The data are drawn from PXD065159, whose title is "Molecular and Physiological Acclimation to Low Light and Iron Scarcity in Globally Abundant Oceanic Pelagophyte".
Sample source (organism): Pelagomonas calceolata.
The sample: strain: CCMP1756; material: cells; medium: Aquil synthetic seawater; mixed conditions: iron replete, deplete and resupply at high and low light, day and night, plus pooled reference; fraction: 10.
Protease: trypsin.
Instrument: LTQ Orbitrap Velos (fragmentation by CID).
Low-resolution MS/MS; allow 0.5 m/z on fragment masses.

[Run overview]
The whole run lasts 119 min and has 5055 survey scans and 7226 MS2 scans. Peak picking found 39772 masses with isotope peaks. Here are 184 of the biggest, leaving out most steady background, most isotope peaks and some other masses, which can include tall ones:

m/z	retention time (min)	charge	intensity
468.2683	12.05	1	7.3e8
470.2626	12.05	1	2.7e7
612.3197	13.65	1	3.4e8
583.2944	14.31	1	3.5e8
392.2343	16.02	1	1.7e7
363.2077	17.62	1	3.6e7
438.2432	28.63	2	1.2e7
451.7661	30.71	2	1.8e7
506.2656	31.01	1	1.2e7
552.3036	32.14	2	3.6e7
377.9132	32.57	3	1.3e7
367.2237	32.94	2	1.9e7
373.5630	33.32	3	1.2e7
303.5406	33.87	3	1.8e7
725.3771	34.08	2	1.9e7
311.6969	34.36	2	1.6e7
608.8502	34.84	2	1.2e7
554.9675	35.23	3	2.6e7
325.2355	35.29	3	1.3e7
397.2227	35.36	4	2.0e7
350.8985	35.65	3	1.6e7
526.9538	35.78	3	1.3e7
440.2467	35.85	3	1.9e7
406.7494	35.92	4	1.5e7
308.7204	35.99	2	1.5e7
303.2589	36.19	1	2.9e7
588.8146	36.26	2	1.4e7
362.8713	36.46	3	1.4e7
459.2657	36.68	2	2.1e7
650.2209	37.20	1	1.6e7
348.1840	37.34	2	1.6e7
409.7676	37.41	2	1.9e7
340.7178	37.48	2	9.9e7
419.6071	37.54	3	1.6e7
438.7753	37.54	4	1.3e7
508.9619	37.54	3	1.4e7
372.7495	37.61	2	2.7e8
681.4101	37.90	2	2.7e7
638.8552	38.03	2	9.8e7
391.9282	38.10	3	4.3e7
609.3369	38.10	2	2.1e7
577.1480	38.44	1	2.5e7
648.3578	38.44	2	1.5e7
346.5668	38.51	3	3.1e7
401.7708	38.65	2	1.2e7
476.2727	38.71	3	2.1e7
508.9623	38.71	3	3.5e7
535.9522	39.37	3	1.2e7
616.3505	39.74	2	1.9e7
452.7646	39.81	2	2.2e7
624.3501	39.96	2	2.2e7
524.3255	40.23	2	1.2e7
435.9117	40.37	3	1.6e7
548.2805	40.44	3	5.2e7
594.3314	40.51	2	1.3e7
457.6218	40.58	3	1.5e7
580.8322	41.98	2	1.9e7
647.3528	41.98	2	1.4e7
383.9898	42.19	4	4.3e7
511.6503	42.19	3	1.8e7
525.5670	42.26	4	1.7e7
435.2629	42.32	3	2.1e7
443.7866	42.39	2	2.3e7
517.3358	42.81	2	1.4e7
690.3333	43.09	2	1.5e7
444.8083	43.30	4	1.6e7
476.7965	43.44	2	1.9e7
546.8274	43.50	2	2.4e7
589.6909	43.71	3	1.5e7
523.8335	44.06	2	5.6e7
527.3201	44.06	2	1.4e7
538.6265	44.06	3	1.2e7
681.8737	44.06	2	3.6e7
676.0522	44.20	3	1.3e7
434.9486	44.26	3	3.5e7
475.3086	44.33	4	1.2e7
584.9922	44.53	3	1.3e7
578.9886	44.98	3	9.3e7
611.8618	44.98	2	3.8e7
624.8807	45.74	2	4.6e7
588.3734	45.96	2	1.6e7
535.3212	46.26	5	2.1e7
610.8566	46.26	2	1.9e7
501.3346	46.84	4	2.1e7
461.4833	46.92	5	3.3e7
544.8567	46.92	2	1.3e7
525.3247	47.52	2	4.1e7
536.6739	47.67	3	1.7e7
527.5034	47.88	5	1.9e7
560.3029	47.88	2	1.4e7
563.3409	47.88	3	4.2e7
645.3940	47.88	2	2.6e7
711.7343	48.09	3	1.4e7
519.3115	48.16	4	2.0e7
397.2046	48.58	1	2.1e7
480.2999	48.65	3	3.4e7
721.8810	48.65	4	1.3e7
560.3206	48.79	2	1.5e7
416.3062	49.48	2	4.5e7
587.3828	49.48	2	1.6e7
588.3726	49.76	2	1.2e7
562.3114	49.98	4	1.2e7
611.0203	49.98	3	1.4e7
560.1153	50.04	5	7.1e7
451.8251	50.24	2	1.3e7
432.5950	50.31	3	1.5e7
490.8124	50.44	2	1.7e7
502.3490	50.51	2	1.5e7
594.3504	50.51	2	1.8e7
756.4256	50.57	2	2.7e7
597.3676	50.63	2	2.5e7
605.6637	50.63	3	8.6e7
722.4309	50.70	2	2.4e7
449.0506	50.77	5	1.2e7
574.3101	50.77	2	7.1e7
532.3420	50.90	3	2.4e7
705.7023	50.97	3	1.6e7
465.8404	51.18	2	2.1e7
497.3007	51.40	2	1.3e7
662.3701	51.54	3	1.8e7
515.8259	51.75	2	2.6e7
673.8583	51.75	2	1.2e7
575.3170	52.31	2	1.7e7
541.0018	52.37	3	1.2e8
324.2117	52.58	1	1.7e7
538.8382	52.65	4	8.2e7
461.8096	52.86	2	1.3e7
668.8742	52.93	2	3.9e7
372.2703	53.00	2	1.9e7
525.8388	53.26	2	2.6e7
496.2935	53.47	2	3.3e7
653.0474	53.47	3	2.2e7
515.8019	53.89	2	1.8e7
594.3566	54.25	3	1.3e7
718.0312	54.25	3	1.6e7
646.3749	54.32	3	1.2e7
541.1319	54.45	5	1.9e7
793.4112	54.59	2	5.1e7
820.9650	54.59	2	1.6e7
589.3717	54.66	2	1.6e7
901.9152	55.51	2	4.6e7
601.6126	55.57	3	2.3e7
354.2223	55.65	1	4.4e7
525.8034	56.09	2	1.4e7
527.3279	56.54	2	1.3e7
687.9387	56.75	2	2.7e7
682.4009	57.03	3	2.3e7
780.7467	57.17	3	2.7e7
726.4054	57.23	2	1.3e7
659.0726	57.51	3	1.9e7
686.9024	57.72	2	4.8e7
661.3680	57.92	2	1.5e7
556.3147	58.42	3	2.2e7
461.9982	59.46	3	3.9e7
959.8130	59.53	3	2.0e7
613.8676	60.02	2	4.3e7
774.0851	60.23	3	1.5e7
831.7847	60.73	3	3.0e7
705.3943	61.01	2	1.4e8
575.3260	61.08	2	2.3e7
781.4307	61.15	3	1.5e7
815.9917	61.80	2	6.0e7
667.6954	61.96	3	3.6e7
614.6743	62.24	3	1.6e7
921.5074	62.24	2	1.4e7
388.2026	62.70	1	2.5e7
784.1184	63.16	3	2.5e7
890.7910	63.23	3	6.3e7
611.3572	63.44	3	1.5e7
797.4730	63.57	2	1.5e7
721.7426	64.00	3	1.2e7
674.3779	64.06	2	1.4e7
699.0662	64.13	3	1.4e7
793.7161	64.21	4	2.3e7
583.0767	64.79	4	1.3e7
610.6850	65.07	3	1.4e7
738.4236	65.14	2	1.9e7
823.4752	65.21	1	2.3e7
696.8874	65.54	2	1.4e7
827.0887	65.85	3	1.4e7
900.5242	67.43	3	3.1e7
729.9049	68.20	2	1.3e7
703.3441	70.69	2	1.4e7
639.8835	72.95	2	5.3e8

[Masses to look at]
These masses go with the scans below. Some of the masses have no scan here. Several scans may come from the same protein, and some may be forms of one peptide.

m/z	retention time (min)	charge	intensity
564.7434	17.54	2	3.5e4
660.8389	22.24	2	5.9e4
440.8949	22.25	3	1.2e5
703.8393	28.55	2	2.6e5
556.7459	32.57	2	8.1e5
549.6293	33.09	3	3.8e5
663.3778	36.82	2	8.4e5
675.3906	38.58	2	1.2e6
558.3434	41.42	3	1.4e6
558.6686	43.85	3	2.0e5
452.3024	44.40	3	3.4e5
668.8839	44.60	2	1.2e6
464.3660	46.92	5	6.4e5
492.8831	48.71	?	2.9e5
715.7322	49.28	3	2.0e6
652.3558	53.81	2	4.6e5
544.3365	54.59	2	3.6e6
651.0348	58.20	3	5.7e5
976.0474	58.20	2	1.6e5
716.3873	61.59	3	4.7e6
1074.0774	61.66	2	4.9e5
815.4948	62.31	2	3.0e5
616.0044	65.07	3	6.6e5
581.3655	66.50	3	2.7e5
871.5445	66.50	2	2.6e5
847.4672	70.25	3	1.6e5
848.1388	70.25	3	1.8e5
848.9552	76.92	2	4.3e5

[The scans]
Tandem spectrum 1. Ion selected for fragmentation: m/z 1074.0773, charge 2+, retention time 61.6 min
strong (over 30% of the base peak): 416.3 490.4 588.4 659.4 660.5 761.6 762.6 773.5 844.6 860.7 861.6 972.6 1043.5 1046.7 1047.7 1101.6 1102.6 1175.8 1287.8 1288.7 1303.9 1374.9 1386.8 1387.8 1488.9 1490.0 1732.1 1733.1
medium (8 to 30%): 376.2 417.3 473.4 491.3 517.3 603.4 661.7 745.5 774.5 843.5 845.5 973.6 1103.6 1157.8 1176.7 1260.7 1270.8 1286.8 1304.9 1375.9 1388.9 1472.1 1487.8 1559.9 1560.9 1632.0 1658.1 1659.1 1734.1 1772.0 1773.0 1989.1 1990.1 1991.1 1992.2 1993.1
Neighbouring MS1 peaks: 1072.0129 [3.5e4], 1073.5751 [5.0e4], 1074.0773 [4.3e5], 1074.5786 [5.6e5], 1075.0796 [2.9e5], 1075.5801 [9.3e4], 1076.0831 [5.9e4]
Identified fragments: y1 = 376.2, b2 = 416.3, b2 iso1 = 417.3, y2-17 = 473.4, y2 = 490.4, y2 iso1 = 491.3, b3 = 517.3, b4 = 588.4, y3 = 603.4, b5 = 659.4, y4 = 660.5, y4 iso1 = 661.7, a6 = 745.5, y5 = 761.6, y5 iso1 = 762.6, b6 = 773.5, b6 iso1 = 774.5, y6-17 = 843.5, b7 = 844.6, b7 iso1 = 845.5, y6 = 860.7, y6 iso1 = 861.6, b8 = 972.6, b8 iso1 = 973.6, y7 = 1046.7, y7 iso1 = 1047.7, b9 = 1101.6, b9 iso1 = 1102.6, y8-18 = 1157.8, y8 = 1175.8, y8 iso1 = 1176.7, b10-17 = 1270.8, y9-17 = 1286.8, b10 = 1287.8, b10 iso1 = 1288.7, y9 = 1303.9, y9 iso1 = 1304.9, y10 = 1374.9, y10 iso1 = 1375.9, b11 = 1386.8, b11 iso1 = 1387.8, b12 = 1487.8, y11 = 1488.9, y11 iso1 = 1490.0, y12 = 1559.9, y12 iso1 = 1560.9, y14 = 1732.1, y14 iso1 = 1733.1, b15 = 1772.0, b15 iso1 = 1773.0
Sequence: [TMT6plex]-ADTAANAQEWVTGLNK[TMT6plex]
Chance of being right: 99%

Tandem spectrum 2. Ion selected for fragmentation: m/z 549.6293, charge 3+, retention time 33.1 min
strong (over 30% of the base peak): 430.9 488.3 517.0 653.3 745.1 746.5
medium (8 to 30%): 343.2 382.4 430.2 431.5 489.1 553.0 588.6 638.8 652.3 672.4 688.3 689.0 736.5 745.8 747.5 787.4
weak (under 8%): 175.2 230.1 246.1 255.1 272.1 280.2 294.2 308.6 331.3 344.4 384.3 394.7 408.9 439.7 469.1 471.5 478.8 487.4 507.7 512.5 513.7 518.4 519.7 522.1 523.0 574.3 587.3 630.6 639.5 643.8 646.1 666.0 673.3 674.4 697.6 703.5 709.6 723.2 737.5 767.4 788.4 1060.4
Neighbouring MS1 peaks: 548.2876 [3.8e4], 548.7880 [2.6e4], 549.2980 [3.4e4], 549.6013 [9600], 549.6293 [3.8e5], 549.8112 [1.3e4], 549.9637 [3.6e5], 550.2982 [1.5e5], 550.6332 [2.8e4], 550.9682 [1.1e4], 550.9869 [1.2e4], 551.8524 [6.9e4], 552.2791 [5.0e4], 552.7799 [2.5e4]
Identified fragments: y1 = 175.2, y3 = 343.2, b4(2+) = 430.9, b5(2+) = 488.3, b6(2+) = 553.0, b1 = 587.3, b7(2+) = 588.6, b8(2+) = 653.3, y6 = 672.4, y6 iso1 = 673.3, b9(2+) or b2 = 688.3, y7 = 787.4, y7 iso1 = 788.4, y10 = 1060.4
Sequence: [TMT6plex]-K[TMT6plex]TGDDEAEAPR
Chance of being right: 99%

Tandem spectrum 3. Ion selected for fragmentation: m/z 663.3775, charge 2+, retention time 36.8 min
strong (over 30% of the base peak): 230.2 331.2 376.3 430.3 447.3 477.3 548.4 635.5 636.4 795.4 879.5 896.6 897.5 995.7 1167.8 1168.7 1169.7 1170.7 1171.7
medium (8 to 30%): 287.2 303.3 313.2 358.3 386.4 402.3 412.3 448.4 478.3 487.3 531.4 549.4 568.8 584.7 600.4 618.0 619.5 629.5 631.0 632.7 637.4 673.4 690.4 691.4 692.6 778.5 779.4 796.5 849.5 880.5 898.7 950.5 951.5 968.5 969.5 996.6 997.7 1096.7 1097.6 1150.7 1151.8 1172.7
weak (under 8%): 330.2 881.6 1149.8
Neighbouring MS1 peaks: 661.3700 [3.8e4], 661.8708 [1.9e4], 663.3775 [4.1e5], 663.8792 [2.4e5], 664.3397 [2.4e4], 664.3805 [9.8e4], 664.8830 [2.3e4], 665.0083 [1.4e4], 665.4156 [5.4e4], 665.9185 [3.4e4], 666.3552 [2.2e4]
Identified fragments: a1 = 303.3, b1 = 331.2, y1-18 = 358.3, y1 = 376.3, a2 = 402.3, b2-18 = 412.3, b2 = 430.3, y2 = 477.3, y2 iso1 = 478.3, b3 = 531.4, y3 = 548.4, y3 iso1 = 549.4, y4 = 635.5, b4-18 = 673.4, b4 = 691.4, b5 = 778.5, b5 iso1 = 779.4, y5 = 795.4, y5 iso1 = 796.5, b6 = 849.5, y6 = 896.6, y6 iso1 = 897.5, b7 = 950.5, y7 = 995.7, y7 iso1 = 996.6
Sequence: [TMT6plex]-TVTC[Carbamidomethyl]SATK[TMT6plex]
Chance of being right: 99%

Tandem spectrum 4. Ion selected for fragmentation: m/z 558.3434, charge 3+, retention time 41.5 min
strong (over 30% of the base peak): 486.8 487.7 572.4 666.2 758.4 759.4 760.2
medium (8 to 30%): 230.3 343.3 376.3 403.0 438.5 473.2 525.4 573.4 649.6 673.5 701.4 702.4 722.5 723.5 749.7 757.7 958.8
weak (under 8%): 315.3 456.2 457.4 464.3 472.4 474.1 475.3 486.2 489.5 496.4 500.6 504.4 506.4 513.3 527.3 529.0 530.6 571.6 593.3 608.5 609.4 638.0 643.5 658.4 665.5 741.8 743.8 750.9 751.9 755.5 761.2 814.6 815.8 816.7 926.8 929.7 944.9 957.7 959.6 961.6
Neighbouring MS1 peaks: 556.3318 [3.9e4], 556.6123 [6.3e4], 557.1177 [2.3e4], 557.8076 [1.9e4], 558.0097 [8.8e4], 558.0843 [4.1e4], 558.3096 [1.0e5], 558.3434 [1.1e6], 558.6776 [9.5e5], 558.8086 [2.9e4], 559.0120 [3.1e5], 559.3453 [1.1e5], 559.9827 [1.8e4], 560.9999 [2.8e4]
Identified fragments: a1 = 315.3, b1 = 343.3, y1 = 376.3, y3(2+) = 403.0, y4(2+) or y9-18(3+) = 438.5, y5(2+) = 486.8, b4 = 572.4, b4 iso1 = 573.4, b9(2+) = 649.6, y9(2+) = 666.2, b5 = 701.4, b5 iso1 = 702.4
Sequence: [TMT6plex]-LGGDEPAAK[TMT6plex]K[TMT6plex]
Chance of being right: 75%

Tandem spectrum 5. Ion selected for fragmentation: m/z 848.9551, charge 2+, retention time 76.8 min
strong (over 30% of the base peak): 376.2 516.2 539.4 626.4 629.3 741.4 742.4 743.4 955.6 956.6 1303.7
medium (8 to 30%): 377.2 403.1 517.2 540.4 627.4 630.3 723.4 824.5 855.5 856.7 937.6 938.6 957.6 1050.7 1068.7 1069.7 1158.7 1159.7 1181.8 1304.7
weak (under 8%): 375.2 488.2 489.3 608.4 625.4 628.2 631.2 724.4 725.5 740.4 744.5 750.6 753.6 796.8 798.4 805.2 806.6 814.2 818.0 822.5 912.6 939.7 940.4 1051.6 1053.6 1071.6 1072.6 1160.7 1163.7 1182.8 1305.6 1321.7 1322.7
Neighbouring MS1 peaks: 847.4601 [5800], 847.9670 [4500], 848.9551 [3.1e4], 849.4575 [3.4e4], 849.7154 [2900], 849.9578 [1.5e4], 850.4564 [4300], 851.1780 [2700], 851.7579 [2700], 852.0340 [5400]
Identified fragments: a3 = 375.2, y1 = 376.2, y1 iso1 = 377.2, b3 = 403.1, a4 = 488.2, b4 = 516.2, b4 iso1 = 517.2, y2 = 539.4, y2 iso1 = 540.4, y3-18 = 608.4, y3 = 626.4, y3 iso1 = 627.4, b5 = 629.3, b5 iso1 = 630.3, y4-18 = 723.4, y4 = 741.4, b6 = 742.4, b6 iso1 = 743.4, y5-18 = 824.5, b7 = 855.5, b7 iso1 = 856.7, y6-18 = 937.6, y6 = 955.6, b8 = 956.6, b8 iso1 = 957.6, y7-18 = 1050.7, b9-18 = 1053.6, y7 = 1068.7, y7 iso1 = 1069.7, b9 = 1071.6, b9 iso1 = 1072.6, b10 = 1158.7, b10 iso1 = 1159.7, y8-18 = 1163.7, y8 = 1181.8, y8 iso1 = 1182.8, b11-18 = 1303.7, b11-18 iso1 = 1304.7, b11 = 1321.7, b11 iso1 = 1322.7
Sequence: [Acetyl]-MDNLLLLTDSYK[TMT6plex]
Chance of being right: 99%

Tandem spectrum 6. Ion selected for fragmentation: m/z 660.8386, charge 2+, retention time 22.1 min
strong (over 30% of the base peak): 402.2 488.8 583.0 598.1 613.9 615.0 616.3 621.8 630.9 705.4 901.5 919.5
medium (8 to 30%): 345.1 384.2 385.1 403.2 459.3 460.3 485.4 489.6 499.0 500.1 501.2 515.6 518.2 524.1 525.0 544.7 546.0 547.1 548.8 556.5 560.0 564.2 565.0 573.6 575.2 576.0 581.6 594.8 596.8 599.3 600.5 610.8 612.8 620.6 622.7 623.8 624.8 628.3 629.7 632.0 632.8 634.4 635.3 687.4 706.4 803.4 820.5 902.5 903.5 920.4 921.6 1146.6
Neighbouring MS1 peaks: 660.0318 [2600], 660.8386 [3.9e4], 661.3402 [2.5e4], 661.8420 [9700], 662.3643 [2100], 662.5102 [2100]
Identified fragments: b1 = 345.1, y3-18 = 384.2, y3 = 402.2, y3 iso1 = 403.2, y8(2+) = 488.8, b3 = 616.3, y6-18 = 687.4, y6 = 705.4, y6 iso1 = 706.4, y7-17 = 803.4, y7 = 820.5, b6 = 919.5, b6 iso1 = 920.4, b8 = 1146.6
Sequence: [TMT6plex]-DRDSTDQVR
Chance of being right: 99%

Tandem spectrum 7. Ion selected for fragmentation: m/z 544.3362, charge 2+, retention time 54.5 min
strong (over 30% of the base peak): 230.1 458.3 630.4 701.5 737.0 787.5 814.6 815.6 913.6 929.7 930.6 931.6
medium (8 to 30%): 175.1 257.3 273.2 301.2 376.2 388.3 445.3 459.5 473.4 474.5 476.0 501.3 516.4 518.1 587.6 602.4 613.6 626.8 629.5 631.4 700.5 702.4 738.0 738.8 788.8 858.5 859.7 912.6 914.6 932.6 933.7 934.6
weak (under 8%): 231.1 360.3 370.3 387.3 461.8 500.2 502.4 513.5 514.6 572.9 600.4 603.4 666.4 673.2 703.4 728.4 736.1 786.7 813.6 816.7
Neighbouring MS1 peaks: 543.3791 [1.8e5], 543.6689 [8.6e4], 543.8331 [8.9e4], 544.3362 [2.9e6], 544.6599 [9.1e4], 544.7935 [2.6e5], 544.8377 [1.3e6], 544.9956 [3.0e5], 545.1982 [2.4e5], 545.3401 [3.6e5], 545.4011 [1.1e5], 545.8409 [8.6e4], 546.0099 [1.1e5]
Identified fragments: y1 = 175.1, y4(2+) = 230.1, y2-17 = 257.3, a1 = 273.2, b1 = 301.2, a2 = 360.3, y3 = 387.3, b2 = 388.3, y4 = 458.3, y4 iso1 = 459.5, a3 = 473.4, b3 = 501.3, b3 iso1 = 502.4, a4 = 602.4, b4 = 630.4, b4 iso1 = 631.4, y6 = 700.5, b5 = 701.5, b5 iso1 = 702.4, y7 = 787.5, b6 = 814.6, b6 iso1 = 815.6, b7 = 913.6, b7 iso1 = 914.6
Sequence: [TMT6plex]-ASLEAIVR
Chance of being right: 99%

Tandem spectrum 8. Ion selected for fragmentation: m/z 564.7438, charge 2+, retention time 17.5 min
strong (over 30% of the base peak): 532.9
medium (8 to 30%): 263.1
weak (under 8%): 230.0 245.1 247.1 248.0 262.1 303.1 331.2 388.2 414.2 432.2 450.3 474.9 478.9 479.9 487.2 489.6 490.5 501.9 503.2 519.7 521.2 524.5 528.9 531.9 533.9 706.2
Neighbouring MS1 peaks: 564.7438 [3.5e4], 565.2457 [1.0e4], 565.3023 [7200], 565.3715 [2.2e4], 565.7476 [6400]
Identified fragments: a1 = 331.2
Sequence: [TMT6plex]-EM[Oxidation]GC[Carbamidomethyl]AC[Carbamidomethyl]R
Chance of being right: 60%

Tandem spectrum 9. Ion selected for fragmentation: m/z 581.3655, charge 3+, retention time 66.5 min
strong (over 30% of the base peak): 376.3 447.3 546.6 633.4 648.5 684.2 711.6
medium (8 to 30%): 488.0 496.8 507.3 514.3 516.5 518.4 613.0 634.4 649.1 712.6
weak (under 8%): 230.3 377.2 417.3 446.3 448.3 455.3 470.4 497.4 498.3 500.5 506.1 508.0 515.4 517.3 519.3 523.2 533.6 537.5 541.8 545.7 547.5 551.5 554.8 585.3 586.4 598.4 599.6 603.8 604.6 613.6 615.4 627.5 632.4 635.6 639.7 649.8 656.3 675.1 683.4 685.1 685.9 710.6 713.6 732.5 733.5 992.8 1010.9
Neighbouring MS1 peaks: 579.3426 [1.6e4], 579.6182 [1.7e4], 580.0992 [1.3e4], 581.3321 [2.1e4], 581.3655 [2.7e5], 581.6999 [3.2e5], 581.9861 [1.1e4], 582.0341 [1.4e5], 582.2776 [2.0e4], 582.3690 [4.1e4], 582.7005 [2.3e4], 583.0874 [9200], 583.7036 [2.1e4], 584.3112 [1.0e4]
Identified fragments: y1 = 376.3, y1 iso1 = 377.2, b7-18(2+) = 446.3, y2 = 447.3, y2 iso1 = 448.3, b8-18(2+) = 496.8, b8(2+) = 506.1, y8-18(2+) = 507.3, y8(2+) = 516.5, y3 = 518.4, y3 iso1 = 519.3, b9-18(2+) = 546.6, b4 = 598.4, b4 iso1 = 599.6, b10(2+) = 613.0, y4-18 = 615.4, y4 = 633.4, y4 iso1 = 634.4, b11(2+) = 648.5, b12(2+) = 684.2, b5 = 711.6, b5 iso1 = 712.6, y5 = 732.5, y5 iso1 = 733.5
Sequence: [TMT6plex]-IAALLPTTVDAAK[TMT6plex]
Chance of being right: 99%

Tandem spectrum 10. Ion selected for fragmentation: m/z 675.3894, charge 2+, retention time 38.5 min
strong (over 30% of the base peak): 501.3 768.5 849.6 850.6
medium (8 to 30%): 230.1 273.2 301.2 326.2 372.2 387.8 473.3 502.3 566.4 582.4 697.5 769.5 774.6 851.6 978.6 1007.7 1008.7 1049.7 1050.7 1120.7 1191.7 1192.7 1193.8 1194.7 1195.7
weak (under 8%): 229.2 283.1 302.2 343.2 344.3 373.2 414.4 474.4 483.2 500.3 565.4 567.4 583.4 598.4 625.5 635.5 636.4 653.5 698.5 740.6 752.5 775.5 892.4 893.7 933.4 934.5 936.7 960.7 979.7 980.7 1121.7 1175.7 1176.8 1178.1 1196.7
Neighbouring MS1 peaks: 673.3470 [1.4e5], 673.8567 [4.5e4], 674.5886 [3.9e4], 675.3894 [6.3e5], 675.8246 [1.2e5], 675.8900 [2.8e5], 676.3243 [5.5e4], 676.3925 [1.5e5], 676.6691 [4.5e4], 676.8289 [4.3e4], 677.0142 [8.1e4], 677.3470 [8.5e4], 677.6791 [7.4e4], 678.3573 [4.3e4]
Identified fragments: y2-17 = 229.2, a1 = 273.2, b1 = 301.2, y3-17 = 326.2, y3 = 343.2, a2 = 344.3, b2 = 372.2, b2 iso1 = 373.2, y4 = 414.4, a3 = 473.3, b3 = 501.3, b3 iso1 = 502.3, y6-17 = 565.4, y6 = 582.4, y6 iso1 = 583.4, b4 = 598.4, y7-18 = 635.5, y7 = 653.5, b5 = 697.5, b5 iso1 = 698.5, a6 = 740.6, y8 = 752.5, b6 = 768.5, b6 iso1 = 769.5, y9 = 849.6, y9 iso1 = 850.6, b8 = 936.7, y10-18 = 960.7, y10 = 978.6, b9 = 1007.7, b9 iso1 = 1008.7, y11 = 1049.7, y11 iso1 = 1050.7, b11 = 1175.7, b11 iso1 = 1176.8
Sequence: [TMT6plex]-AAEPVAPAAPAR
Chance of being right: 99%

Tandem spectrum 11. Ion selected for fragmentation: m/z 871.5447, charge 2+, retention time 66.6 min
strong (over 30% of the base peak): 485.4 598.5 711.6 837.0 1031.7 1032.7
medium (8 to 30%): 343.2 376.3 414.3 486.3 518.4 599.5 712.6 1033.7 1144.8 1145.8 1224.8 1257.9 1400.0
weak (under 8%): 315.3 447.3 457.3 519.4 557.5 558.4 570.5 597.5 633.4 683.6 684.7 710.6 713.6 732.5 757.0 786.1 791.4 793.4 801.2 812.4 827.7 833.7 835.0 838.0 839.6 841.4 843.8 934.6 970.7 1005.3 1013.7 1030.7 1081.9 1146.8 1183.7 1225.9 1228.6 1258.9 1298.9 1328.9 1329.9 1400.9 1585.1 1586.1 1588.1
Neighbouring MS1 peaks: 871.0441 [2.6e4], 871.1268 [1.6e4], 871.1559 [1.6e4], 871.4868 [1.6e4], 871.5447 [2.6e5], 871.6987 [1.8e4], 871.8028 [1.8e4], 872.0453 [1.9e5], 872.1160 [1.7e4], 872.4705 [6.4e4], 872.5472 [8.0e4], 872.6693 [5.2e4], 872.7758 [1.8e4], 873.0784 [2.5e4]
Same neutral mass as scan 9, at another charge and at about the same time. Shared peaks include scan 9's b4, b5, y1, y2, y3, y4 and y5.
Identified fragments: a1 = 315.3, b1 = 343.2, y1 = 376.3, b2 = 414.3, y2 = 447.3, a3 = 457.3, b3 = 485.4, b3 iso1 = 486.3, y3 = 518.4, y3 iso1 = 519.4, a4 = 570.5, b4 = 598.5, b4 iso1 = 599.5, y4 = 633.4, a5 = 683.6, b5 = 711.6, b5 iso1 = 712.6, y5 = 732.5, y6 = 833.7, y7 = 934.6, y8-18 = 1013.7, y8 = 1031.7, y8 iso1 = 1032.7, a9 = 1081.9, y9 = 1144.8, y9 iso1 = 1145.8, b10 = 1224.8, b10 iso1 = 1225.9, y10 = 1257.9, y10 iso1 = 1258.9, y11 = 1328.9, y11 iso1 = 1329.9, y12 = 1400.0, y12 iso1 = 1400.9
Sequence: [TMT6plex]-IAALLPTTVDAAK[TMT6plex]
Chance of being right: 99%

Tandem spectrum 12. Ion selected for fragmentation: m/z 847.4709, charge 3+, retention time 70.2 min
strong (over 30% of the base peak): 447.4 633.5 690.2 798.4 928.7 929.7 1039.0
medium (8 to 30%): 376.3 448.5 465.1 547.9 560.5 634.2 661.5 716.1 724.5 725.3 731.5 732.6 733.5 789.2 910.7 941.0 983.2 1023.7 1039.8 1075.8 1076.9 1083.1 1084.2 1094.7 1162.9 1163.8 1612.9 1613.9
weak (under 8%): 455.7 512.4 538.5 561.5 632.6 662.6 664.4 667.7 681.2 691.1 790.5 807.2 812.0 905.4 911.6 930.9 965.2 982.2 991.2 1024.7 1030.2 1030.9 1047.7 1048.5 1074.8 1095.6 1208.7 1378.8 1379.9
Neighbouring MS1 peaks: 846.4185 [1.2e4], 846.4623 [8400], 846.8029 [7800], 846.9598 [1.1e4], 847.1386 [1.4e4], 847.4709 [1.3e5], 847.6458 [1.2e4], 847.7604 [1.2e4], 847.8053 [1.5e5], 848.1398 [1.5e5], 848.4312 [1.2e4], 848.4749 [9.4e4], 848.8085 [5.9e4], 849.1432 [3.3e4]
Identified fragments: y1 = 376.3, y2 = 447.4, y2 iso1 = 448.5, y7(2+) = 465.1, b7(2+) = 512.4, y8(2+) = 538.5, b8(2+) = 547.9, y3 = 560.5, b10(2+) = 633.5, y4 = 661.5, y4 iso1 = 662.6, b11(2+) = 690.2, y5 = 732.6, b12(2+) = 733.5, b13-18(2+) = 798.4, b15(2+) = 905.4, y7-18 or b6 = 910.7, y7 = 928.7, y7 iso1 = 929.7, b17-18(2+) = 982.2, b17(2+) = 991.2, b7 = 1023.7, b7 iso1 = 1024.7, b18-18(2+) = 1039.0, b18(2+) = 1047.7, y8 = 1075.8, y8 iso1 = 1076.9, b19(2+) = 1083.1, b8 = 1094.7, b8 iso1 = 1095.6, y9 = 1162.9, y9 iso1 = 1163.8, b9 = 1208.7, b11 = 1378.8, b11 iso1 = 1379.9, b13 = 1612.9, b13 iso1 = 1613.9
Sequence: [TMT6plex]-YC[Carbamidomethyl]TNAALANGLSFPVATLAK[TMT6plex]
Chance of being right: 99%

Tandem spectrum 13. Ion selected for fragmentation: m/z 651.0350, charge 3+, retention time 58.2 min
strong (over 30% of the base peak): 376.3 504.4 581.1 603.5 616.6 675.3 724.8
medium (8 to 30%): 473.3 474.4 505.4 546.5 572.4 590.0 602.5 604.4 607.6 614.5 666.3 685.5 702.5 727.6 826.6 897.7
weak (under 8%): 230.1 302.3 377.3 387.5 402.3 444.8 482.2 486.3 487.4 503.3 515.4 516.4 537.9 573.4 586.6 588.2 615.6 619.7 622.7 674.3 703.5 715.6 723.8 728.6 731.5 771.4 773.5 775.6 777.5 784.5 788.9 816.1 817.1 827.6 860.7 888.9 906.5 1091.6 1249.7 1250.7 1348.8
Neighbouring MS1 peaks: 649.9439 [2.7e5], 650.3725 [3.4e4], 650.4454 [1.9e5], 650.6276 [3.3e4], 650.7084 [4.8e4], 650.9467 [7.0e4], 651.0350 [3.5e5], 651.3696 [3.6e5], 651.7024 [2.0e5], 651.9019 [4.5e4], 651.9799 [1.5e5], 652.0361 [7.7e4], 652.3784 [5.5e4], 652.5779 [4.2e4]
Identified fragments: y3(2+) = 302.3, y1 = 376.3, y5(2+) = 387.5, b7-18(2+) = 473.3, y2-17 = 487.4, y2 = 504.4, y2 iso1 = 505.4, b8(2+) = 546.5, b9-18(2+) = 581.1, b9(2+) = 590.0, y3 = 603.5, y3 iso1 = 604.4, b10-18(2+) = 616.6, b11(2+) = 675.3, y4-17 = 685.5, y4 = 702.5, y4 iso1 = 703.5, b12(2+) = 724.8, y5 = 773.5, b5 = 777.5, y6 = 860.7, b6 = 906.5, b8 = 1091.6, b10 = 1249.7, b10 iso1 = 1250.7, b11 = 1348.8
Sequence: [TMT6plex]-FGELTEGQSAVVQK[TMT6plex]
Chance of being right: 99%

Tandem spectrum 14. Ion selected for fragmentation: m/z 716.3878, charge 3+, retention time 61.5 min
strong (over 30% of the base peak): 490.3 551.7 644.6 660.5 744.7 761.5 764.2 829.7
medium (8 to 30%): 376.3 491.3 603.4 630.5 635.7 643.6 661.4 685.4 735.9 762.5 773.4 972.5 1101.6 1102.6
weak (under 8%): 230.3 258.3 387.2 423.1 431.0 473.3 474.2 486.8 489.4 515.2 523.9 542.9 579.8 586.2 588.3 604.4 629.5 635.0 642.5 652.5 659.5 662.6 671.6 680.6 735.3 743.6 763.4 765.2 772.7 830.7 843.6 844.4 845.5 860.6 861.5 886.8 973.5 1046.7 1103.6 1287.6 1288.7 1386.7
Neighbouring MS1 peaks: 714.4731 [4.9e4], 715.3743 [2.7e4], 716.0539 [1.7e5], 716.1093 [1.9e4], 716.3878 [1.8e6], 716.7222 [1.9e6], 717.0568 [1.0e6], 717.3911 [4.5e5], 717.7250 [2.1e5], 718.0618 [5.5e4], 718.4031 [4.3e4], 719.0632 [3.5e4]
The same neutral mass as scan 1, in a different charge state and at about the same time. Recurring here: that scan's b11, y1, y2, y3, y4, y5, y6 and y7.
Identified fragments: y1 = 376.3, y6(2+) = 431.0, y2-17 = 473.3, y2-17 iso1 = 474.2, b8(2+) = 486.8, a3 = 489.4, y2 = 490.3, y2 iso1 = 491.3, y7(2+) = 523.9, b9(2+) = 551.7, y3 = 603.4, y3 iso1 = 604.4, b10-18(2+) or b10-17(2+) = 635.7, b10(2+) = 644.6, y9(2+) = 652.5, b5 = 659.5, y4 = 660.5, y4 iso1 = 661.4, y5-18 = 743.6, b12(2+) or y11(2+) = 744.7, y5 = 761.5, y5 iso1 = 762.5, b13-18(2+) = 764.2, b6 = 773.4, b14(2+) = 829.7, y6-17 = 843.6, b7 = 844.4, b7 iso1 = 845.5, y6 = 860.6, y6 iso1 = 861.5, b8 = 972.5, b8 iso1 = 973.5, y7 = 1046.7, b9 = 1101.6, b9 iso1 = 1102.6, b10 = 1287.6, b10 iso1 = 1288.7, b11 = 1386.7
Sequence: [TMT6plex]-ADTAANAQEWVTGLNK[TMT6plex]
Chance of being right: 99%

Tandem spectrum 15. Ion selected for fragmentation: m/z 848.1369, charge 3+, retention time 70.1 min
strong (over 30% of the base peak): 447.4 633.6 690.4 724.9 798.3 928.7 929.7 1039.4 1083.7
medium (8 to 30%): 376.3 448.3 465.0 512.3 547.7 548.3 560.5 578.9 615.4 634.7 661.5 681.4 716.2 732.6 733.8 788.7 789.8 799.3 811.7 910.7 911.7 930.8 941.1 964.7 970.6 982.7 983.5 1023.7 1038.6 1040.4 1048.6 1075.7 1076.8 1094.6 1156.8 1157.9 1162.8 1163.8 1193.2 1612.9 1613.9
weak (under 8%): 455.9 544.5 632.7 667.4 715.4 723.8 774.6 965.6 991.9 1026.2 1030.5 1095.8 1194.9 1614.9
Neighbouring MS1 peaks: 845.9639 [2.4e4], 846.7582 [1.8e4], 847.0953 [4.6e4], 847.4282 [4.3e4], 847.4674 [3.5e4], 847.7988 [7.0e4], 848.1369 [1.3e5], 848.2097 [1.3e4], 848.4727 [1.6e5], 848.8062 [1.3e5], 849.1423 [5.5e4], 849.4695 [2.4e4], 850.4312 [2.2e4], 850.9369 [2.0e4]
Identified fragments: y1 = 376.3, y2 = 447.4, y2 iso1 = 448.3, y7(2+) = 465.0, y3 = 560.5, b10(2+) = 633.6, y4 = 661.5, b11-18(2+) = 681.4, b11(2+) = 690.4, y12(2+) or b12-18(2+) = 724.9, y5 = 732.6, b12(2+) = 733.8, y7-18 = 910.7, y7 = 928.7, y7 iso1 = 929.7, b16(2+) = 941.1, b17-18(2+) = 982.7, b17(2+) = 991.9, b7 = 1023.7, b18-18(2+) = 1039.4, y8 = 1075.7, y8 iso1 = 1076.8, b19(2+) = 1083.7, b8 = 1094.6, b8 iso1 = 1095.8, y9 = 1162.8, y9 iso1 = 1163.8
Sequence: [TMT6plex]-YC[Carbamidomethyl]TNAALAN[Deamidated]GLSFPVATLAK[TMT6plex] picked at isotope +1
Chance of being right: 90%

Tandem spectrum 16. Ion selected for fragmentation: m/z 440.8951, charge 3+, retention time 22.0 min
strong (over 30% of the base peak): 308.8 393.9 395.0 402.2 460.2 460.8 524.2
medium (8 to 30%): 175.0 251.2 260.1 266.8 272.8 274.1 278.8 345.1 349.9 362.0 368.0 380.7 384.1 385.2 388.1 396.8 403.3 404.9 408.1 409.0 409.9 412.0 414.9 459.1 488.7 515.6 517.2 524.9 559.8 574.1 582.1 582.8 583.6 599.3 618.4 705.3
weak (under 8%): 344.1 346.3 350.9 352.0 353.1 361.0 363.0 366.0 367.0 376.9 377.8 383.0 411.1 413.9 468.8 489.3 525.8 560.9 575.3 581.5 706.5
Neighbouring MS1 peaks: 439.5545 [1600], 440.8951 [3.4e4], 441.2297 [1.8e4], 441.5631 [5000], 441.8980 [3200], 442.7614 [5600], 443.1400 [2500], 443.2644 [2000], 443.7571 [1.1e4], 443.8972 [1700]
The same neutral mass as scan 6, in a different charge state and at about the same time. Recurring here: scan 6's b1, y3, y6 and y8(2+).
Identified fragments: y1 = 175.0, y2 = 274.1, b3(2+) = 308.8, b1 = 345.1, y3 = 402.2, b6(2+) = 460.2, y8(2+) = 488.7, y4 = 517.2, b7(2+) = 524.2, b8(2+) = 574.1, y5 = 618.4, y6 = 705.3, y6 iso1 = 706.5
Sequence: [TMT6plex]-DRDSTDQVR
Chance of being right: 99%

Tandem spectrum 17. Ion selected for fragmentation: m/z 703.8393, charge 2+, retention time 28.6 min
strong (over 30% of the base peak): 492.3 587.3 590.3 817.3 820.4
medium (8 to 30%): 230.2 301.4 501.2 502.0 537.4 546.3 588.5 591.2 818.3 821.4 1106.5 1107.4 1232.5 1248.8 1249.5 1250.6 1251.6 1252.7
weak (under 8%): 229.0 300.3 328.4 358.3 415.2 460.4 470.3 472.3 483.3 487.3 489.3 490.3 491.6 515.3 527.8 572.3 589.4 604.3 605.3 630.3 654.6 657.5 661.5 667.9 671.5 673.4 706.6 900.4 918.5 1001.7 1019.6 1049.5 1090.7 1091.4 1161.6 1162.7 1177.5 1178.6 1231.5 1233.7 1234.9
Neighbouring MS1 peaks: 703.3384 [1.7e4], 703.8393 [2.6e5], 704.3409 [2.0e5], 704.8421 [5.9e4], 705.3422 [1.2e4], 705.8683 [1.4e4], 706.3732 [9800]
Identified fragments: y2-17 = 229.0, y3-17 = 300.3, b1 = 301.4, b2 = 358.3, b3 = 415.2, b4 = 472.3, y5 = 489.3, y6-18 = 572.3, b5 = 587.3, b5 iso1 = 588.5, y6 = 590.3, y6 iso1 = 591.2, b7 = 817.3, b7 iso1 = 818.3, y8 = 820.4, y8 iso1 = 821.4, b8-18 = 900.4, b8 = 918.5, y11 = 1049.5, y12 = 1106.5, y12 iso1 = 1107.4, b11 = 1161.6, b11 iso1 = 1162.7, b12 = 1232.5
Sequence: [TMT6plex]-AGGGDDDTTAAAR
Chance of being right: 99%

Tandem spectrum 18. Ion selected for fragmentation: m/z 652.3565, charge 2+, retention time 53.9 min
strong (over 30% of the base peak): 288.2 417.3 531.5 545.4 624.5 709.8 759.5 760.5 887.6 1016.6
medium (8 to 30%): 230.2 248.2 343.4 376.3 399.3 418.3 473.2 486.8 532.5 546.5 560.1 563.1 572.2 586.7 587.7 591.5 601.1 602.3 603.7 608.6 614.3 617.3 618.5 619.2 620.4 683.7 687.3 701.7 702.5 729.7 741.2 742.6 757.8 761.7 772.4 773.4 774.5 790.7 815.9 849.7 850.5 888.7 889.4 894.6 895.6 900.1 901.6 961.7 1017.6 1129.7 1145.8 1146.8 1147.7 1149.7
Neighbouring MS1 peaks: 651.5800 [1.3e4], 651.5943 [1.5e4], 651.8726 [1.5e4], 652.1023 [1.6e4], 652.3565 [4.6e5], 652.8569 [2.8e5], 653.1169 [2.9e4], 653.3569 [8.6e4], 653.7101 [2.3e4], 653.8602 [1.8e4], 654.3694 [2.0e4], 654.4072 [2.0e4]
Identified fragments: y2 = 288.2, y3-18 = 399.3, y3 = 417.3, y3 iso1 = 418.3, b3 = 545.4, b3 iso1 = 546.5, b4 = 602.3, y7 = 759.5, y7 iso1 = 760.5, b6 = 772.4, b7 = 887.6, b7 iso1 = 888.7, b8 = 1016.6, b8 iso1 = 1017.6, b9 = 1129.7
Sequence: [TMT6plex]-LSDGVADELR
Chance of being right: 99%

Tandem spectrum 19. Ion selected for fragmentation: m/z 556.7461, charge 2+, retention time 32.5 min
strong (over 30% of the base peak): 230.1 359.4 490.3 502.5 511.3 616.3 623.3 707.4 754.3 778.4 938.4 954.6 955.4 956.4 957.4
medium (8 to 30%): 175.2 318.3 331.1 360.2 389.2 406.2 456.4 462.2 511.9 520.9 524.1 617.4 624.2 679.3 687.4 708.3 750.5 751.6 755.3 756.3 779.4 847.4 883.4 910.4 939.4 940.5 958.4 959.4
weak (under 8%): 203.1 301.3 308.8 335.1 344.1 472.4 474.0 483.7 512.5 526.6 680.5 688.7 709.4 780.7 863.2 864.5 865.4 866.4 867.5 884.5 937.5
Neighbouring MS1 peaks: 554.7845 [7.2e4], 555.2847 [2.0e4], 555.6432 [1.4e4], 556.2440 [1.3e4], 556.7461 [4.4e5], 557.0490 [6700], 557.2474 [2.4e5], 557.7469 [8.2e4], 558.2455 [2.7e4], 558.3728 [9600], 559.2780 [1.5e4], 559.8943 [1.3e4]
Identified fragments: y1 = 175.2, y2-17 = 318.3, a1 = 331.1, y2 = 335.1, b1 = 359.4, b1 iso1 = 360.2, y3-17 = 389.2, y3 = 406.2, a2 = 462.2, b2-18 = 472.4, b2 = 490.3, y5 = 623.3, y5 iso1 = 624.2, b4 = 707.4, b4 iso1 = 708.3, y6 = 754.3, y6 iso1 = 755.3, b5 = 778.4, b5 iso1 = 779.4, a6 = 910.4, b6 = 938.4, b6 iso1 = 939.4
Sequence: [TMT6plex]-EMGC[Carbamidomethyl]AC[Carbamidomethyl]R
Chance of being right: 95%

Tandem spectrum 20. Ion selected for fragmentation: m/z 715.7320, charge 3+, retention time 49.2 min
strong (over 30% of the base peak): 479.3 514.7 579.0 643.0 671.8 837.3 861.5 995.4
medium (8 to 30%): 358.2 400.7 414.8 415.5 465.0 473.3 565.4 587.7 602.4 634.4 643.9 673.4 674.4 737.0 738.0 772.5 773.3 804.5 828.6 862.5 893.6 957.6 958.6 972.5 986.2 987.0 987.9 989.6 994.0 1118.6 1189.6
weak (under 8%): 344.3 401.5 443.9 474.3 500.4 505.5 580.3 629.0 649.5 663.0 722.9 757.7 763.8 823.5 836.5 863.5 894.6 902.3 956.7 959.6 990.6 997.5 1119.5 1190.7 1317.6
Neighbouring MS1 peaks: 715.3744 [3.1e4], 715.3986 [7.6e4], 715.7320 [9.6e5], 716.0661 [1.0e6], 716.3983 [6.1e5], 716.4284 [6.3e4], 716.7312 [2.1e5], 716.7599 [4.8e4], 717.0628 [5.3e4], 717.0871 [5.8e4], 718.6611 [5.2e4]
Identified fragments: b2(2+) = 358.2, b3(2+) = 414.8, y4 = 473.3, y4 iso1 = 474.3, b4(2+) = 479.3, b5(2+) = 514.7, b6(2+) = 579.0, y5 = 602.4, b7(2+) = 643.0, b8(2+) = 671.8, y6 = 673.4, y6 iso1 = 674.4, b9(2+) = 737.0, b10(2+) = 772.5, y7 = 804.5, b3 = 828.6, b11(2+) = 837.3, y8 = 861.5, y8 iso1 = 862.5, b12(2+) = 893.6, b4 = 956.7, b13(2+) = 957.6, y9-17 = 972.5, b14(2+) = 986.2, y9 = 989.6, y9 iso1 = 990.6, y10 = 1118.6, y10 iso1 = 1119.5, y11 = 1189.6, y11 iso1 = 1190.7, y12 = 1317.6
Sequence: [TMT6plex]-K[TMT6plex]QLQAEQGMAELQGR
Chance of being right: 99%

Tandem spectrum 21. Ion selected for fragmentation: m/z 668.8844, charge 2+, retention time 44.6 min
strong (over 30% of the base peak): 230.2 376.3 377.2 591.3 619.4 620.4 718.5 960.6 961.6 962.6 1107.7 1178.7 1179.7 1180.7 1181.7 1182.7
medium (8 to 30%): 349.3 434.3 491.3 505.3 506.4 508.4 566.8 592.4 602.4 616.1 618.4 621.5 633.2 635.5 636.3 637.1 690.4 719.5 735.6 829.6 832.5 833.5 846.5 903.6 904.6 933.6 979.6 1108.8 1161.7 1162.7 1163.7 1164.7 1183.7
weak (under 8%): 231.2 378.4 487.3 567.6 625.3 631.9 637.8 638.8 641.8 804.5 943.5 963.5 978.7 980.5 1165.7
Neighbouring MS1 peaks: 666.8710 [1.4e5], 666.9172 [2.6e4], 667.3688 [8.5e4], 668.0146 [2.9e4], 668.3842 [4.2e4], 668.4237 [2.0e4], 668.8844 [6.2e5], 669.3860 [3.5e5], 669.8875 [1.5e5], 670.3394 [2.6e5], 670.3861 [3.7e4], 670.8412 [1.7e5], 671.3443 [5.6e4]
Identified fragments: a1 = 349.3, y1 = 376.3, b2 = 434.3, y2-18 = 487.3, b3 = 491.3, y2 = 505.3, y3-17 or b4-17 = 602.4, y3 or b4 = 619.4, a5 = 690.4, y4 = 718.5, y4 iso1 = 719.5, a6 = 804.5, b6 = 832.5, b6 iso1 = 833.5, y5 = 846.5, y6 = 903.6, y6 iso1 = 904.6, a7 = 933.6, y7 = 960.6, b7 = 961.6, b7 iso1 = 962.6
Sequence: [TMT6plex]-FGGQVNEK[TMT6plex]
Chance of being right: 99%

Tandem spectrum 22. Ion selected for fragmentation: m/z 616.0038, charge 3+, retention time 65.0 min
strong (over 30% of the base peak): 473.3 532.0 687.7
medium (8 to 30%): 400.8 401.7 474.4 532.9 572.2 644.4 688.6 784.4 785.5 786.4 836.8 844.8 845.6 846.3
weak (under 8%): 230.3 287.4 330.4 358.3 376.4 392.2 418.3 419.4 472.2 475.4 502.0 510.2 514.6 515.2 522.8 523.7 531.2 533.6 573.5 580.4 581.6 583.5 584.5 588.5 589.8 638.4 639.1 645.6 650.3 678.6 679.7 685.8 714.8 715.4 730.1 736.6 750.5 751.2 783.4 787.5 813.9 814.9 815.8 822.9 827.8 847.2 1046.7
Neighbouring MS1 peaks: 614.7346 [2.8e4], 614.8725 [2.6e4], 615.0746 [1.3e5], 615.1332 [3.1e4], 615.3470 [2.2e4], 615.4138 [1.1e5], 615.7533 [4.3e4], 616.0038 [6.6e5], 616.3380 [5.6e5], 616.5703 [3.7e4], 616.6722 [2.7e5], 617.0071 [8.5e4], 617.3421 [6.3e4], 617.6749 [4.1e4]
Identified fragments: b1 = 287.4, b2 = 358.3, y7(2+) = 400.8, y4 = 418.3, b3 = 473.3, b3 iso1 = 474.4, y9(2+) = 532.0, b4 = 572.2, y6 = 644.4, y6 iso1 = 645.6, y12(2+) = 687.7, b12(2+) = 750.5, b6 = 784.4, b6 iso1 = 785.5, b14(2+) = 836.8
Sequence: [TMT6plex]-GADVPDFDRLLAATR
Chance of being right: 99%

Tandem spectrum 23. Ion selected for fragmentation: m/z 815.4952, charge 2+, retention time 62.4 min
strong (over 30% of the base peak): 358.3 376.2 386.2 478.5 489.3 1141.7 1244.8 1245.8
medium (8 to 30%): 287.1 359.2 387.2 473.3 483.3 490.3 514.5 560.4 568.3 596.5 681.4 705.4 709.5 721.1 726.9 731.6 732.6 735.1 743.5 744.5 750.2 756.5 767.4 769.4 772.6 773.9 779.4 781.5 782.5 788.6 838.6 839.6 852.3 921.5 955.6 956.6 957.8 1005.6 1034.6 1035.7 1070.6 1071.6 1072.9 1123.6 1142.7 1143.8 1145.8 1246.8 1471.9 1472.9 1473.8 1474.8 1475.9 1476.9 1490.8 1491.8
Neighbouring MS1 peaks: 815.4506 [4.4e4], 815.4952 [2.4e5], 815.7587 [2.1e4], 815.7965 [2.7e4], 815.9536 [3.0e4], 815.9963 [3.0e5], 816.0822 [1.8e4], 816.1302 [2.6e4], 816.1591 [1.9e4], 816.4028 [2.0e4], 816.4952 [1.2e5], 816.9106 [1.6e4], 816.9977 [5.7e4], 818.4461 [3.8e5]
Identified fragments: b1 = 287.1, a2 = 358.3, y1 = 376.2, b2 = 386.2, b2 iso1 = 387.2, b3 = 483.3, y2 = 489.3, y2 iso1 = 490.3, a4 = 568.3, b4 = 596.5, y4 = 705.4, b5 = 709.5, b6 = 838.6, y6 = 921.5, y7 = 1034.6, y7 iso1 = 1035.7, b9-18 = 1123.6, b9 = 1141.7, b9 iso1 = 1142.7, y9 = 1244.8, y9 iso1 = 1245.8
Sequence: [TMT6plex]-GVPILESTDIK[TMT6plex]
Chance of being right: 99%

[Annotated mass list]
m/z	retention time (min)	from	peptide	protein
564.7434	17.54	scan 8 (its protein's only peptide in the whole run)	[TMT6plex]-EM[Oxidation]GC[Carbamidomethyl]AC[Carbamidomethyl]R (uncertain)	threonine synthase (A0A7S3ZXT9), if the peptide is right (rests on one peptide)
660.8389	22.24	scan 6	[TMT6plex]-DRDSTDQVR	Aminoacyl-transfer RNA synthetases class-II family profile domain-containing protein (A0A8J2X061)
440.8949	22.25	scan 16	[TMT6plex]-DRDSTDQVR	Aminoacyl-transfer RNA synthetases class-II family profile domain-containing protein (A0A8J2X061)
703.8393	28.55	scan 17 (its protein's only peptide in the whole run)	[TMT6plex]-AGGGDDDTTAAAR	lycopene beta-cyclase (A0A7S3ZM03) (rests on one peptide)
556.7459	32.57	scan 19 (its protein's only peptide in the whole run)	[TMT6plex]-EMGC[Carbamidomethyl]AC[Carbamidomethyl]R	threonine synthase (A0A7S3ZXT9) (rests on one peptide)
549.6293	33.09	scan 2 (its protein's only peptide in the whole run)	[TMT6plex]-K[TMT6plex]TGDDEAEAPR	ATP-dependent RNA helicase (A0A8J2X0W5) (rests on one peptide)
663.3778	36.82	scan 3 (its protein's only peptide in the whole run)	[TMT6plex]-TVTC[Carbamidomethyl]SATK[TMT6plex]	NEDD8-activating enzyme E1 catalytic subunit (A0A7S4EAR6) (rests on one peptide)
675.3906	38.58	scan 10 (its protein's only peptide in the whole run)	[TMT6plex]-AAEPVAPAAPAR	Uncharacterized protein (A0A8J2WVF9) (rests on one peptide)
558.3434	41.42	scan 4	[TMT6plex]-LGGDEPAAK[TMT6plex]K[TMT6plex] (uncertain)	Histidinol dehydrogenase (A0A8J2S6Y6), if the peptide is right
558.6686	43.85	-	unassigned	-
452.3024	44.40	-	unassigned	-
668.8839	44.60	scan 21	[TMT6plex]-FGGQVNEK[TMT6plex]	Nicotinamide phosphoribosyltransferase (A0A8J2SQM0)
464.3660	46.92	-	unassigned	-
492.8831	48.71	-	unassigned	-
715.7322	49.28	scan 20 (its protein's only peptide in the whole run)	[TMT6plex]-K[TMT6plex]QLQAEQGMAELQGR	Dynein light chain (A0A8J2S909) (rests on one peptide)
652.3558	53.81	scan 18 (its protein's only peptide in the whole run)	[TMT6plex]-LSDGVADELR	Nucleoporin Nup54 alpha-helical domain-containing protein (A0A8J2SZU4) (rests on one peptide)
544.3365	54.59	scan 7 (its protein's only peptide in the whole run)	[TMT6plex]-ASLEAIVR	Aminotransferase class I/classII large domain-containing protein (A0A7S4ECR5) (rests on one peptide)
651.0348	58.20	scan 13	[TMT6plex]-FGELTEGQSAVVQK[TMT6plex]	Histidinol dehydrogenase (A0A8J2S6Y6)
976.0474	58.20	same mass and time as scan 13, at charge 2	[TMT6plex]-FGELTEGQSAVVQK[TMT6plex]	Histidinol dehydrogenase (A0A8J2S6Y6)
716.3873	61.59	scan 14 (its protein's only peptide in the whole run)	[TMT6plex]-ADTAANAQEWVTGLNK[TMT6plex]	PH domain-containing protein (A0A7S4A7J9) (rests on one peptide)
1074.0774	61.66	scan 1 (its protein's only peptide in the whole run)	[TMT6plex]-ADTAANAQEWVTGLNK[TMT6plex]	PH domain-containing protein (A0A7S4A7J9) (rests on one peptide)
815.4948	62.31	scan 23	[TMT6plex]-GVPILESTDIK[TMT6plex]	Histidinol dehydrogenase (A0A8J2S6Y6)
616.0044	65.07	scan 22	[TMT6plex]-GADVPDFDRLLAATR	IFT81 calponin homology domain-containing protein (A0A8J2X415)
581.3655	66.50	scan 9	[TMT6plex]-IAALLPTTVDAAK[TMT6plex]	SAP domain-containing protein (A0A8J2SNK3)
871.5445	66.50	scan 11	[TMT6plex]-IAALLPTTVDAAK[TMT6plex]	SAP domain-containing protein (A0A8J2SNK3)
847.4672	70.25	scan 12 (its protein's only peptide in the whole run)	[TMT6plex]-YC[Carbamidomethyl]TNAALANGLSFPVATLAK[TMT6plex]	Sugar phosphate transporter domain-containing protein (A0A8J2SJG9) (rests on one peptide)
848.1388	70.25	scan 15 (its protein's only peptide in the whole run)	[TMT6plex]-YC[Carbamidomethyl]TNAALAN[Deamidated]GLSFPVATLAK[TMT6plex] picked at isotope +1	Sugar phosphate transporter domain-containing protein (A0A8J2SJG9) (rests on one peptide)
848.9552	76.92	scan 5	[Acetyl]-MDNLLLLTDSYK[TMT6plex]	Nicotinamide phosphoribosyltransferase (A0A8J2SQM0)

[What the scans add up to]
- Scans 5 and 21: 2 peptides of Nicotinamide phosphoribosyltransferase (PECAL_3P25120, A0A8J2SQM0). These scans cover residues 1-12 and 315-322 of its 496 residues.
- Scans 13 and 23: 2 peptides of Histidinol dehydrogenase (PECAL_1P14150, A0A8J2S6Y6). These scans cover residues 2-12 and 49-62 of its 441 residues. Scan 4 may belong here too.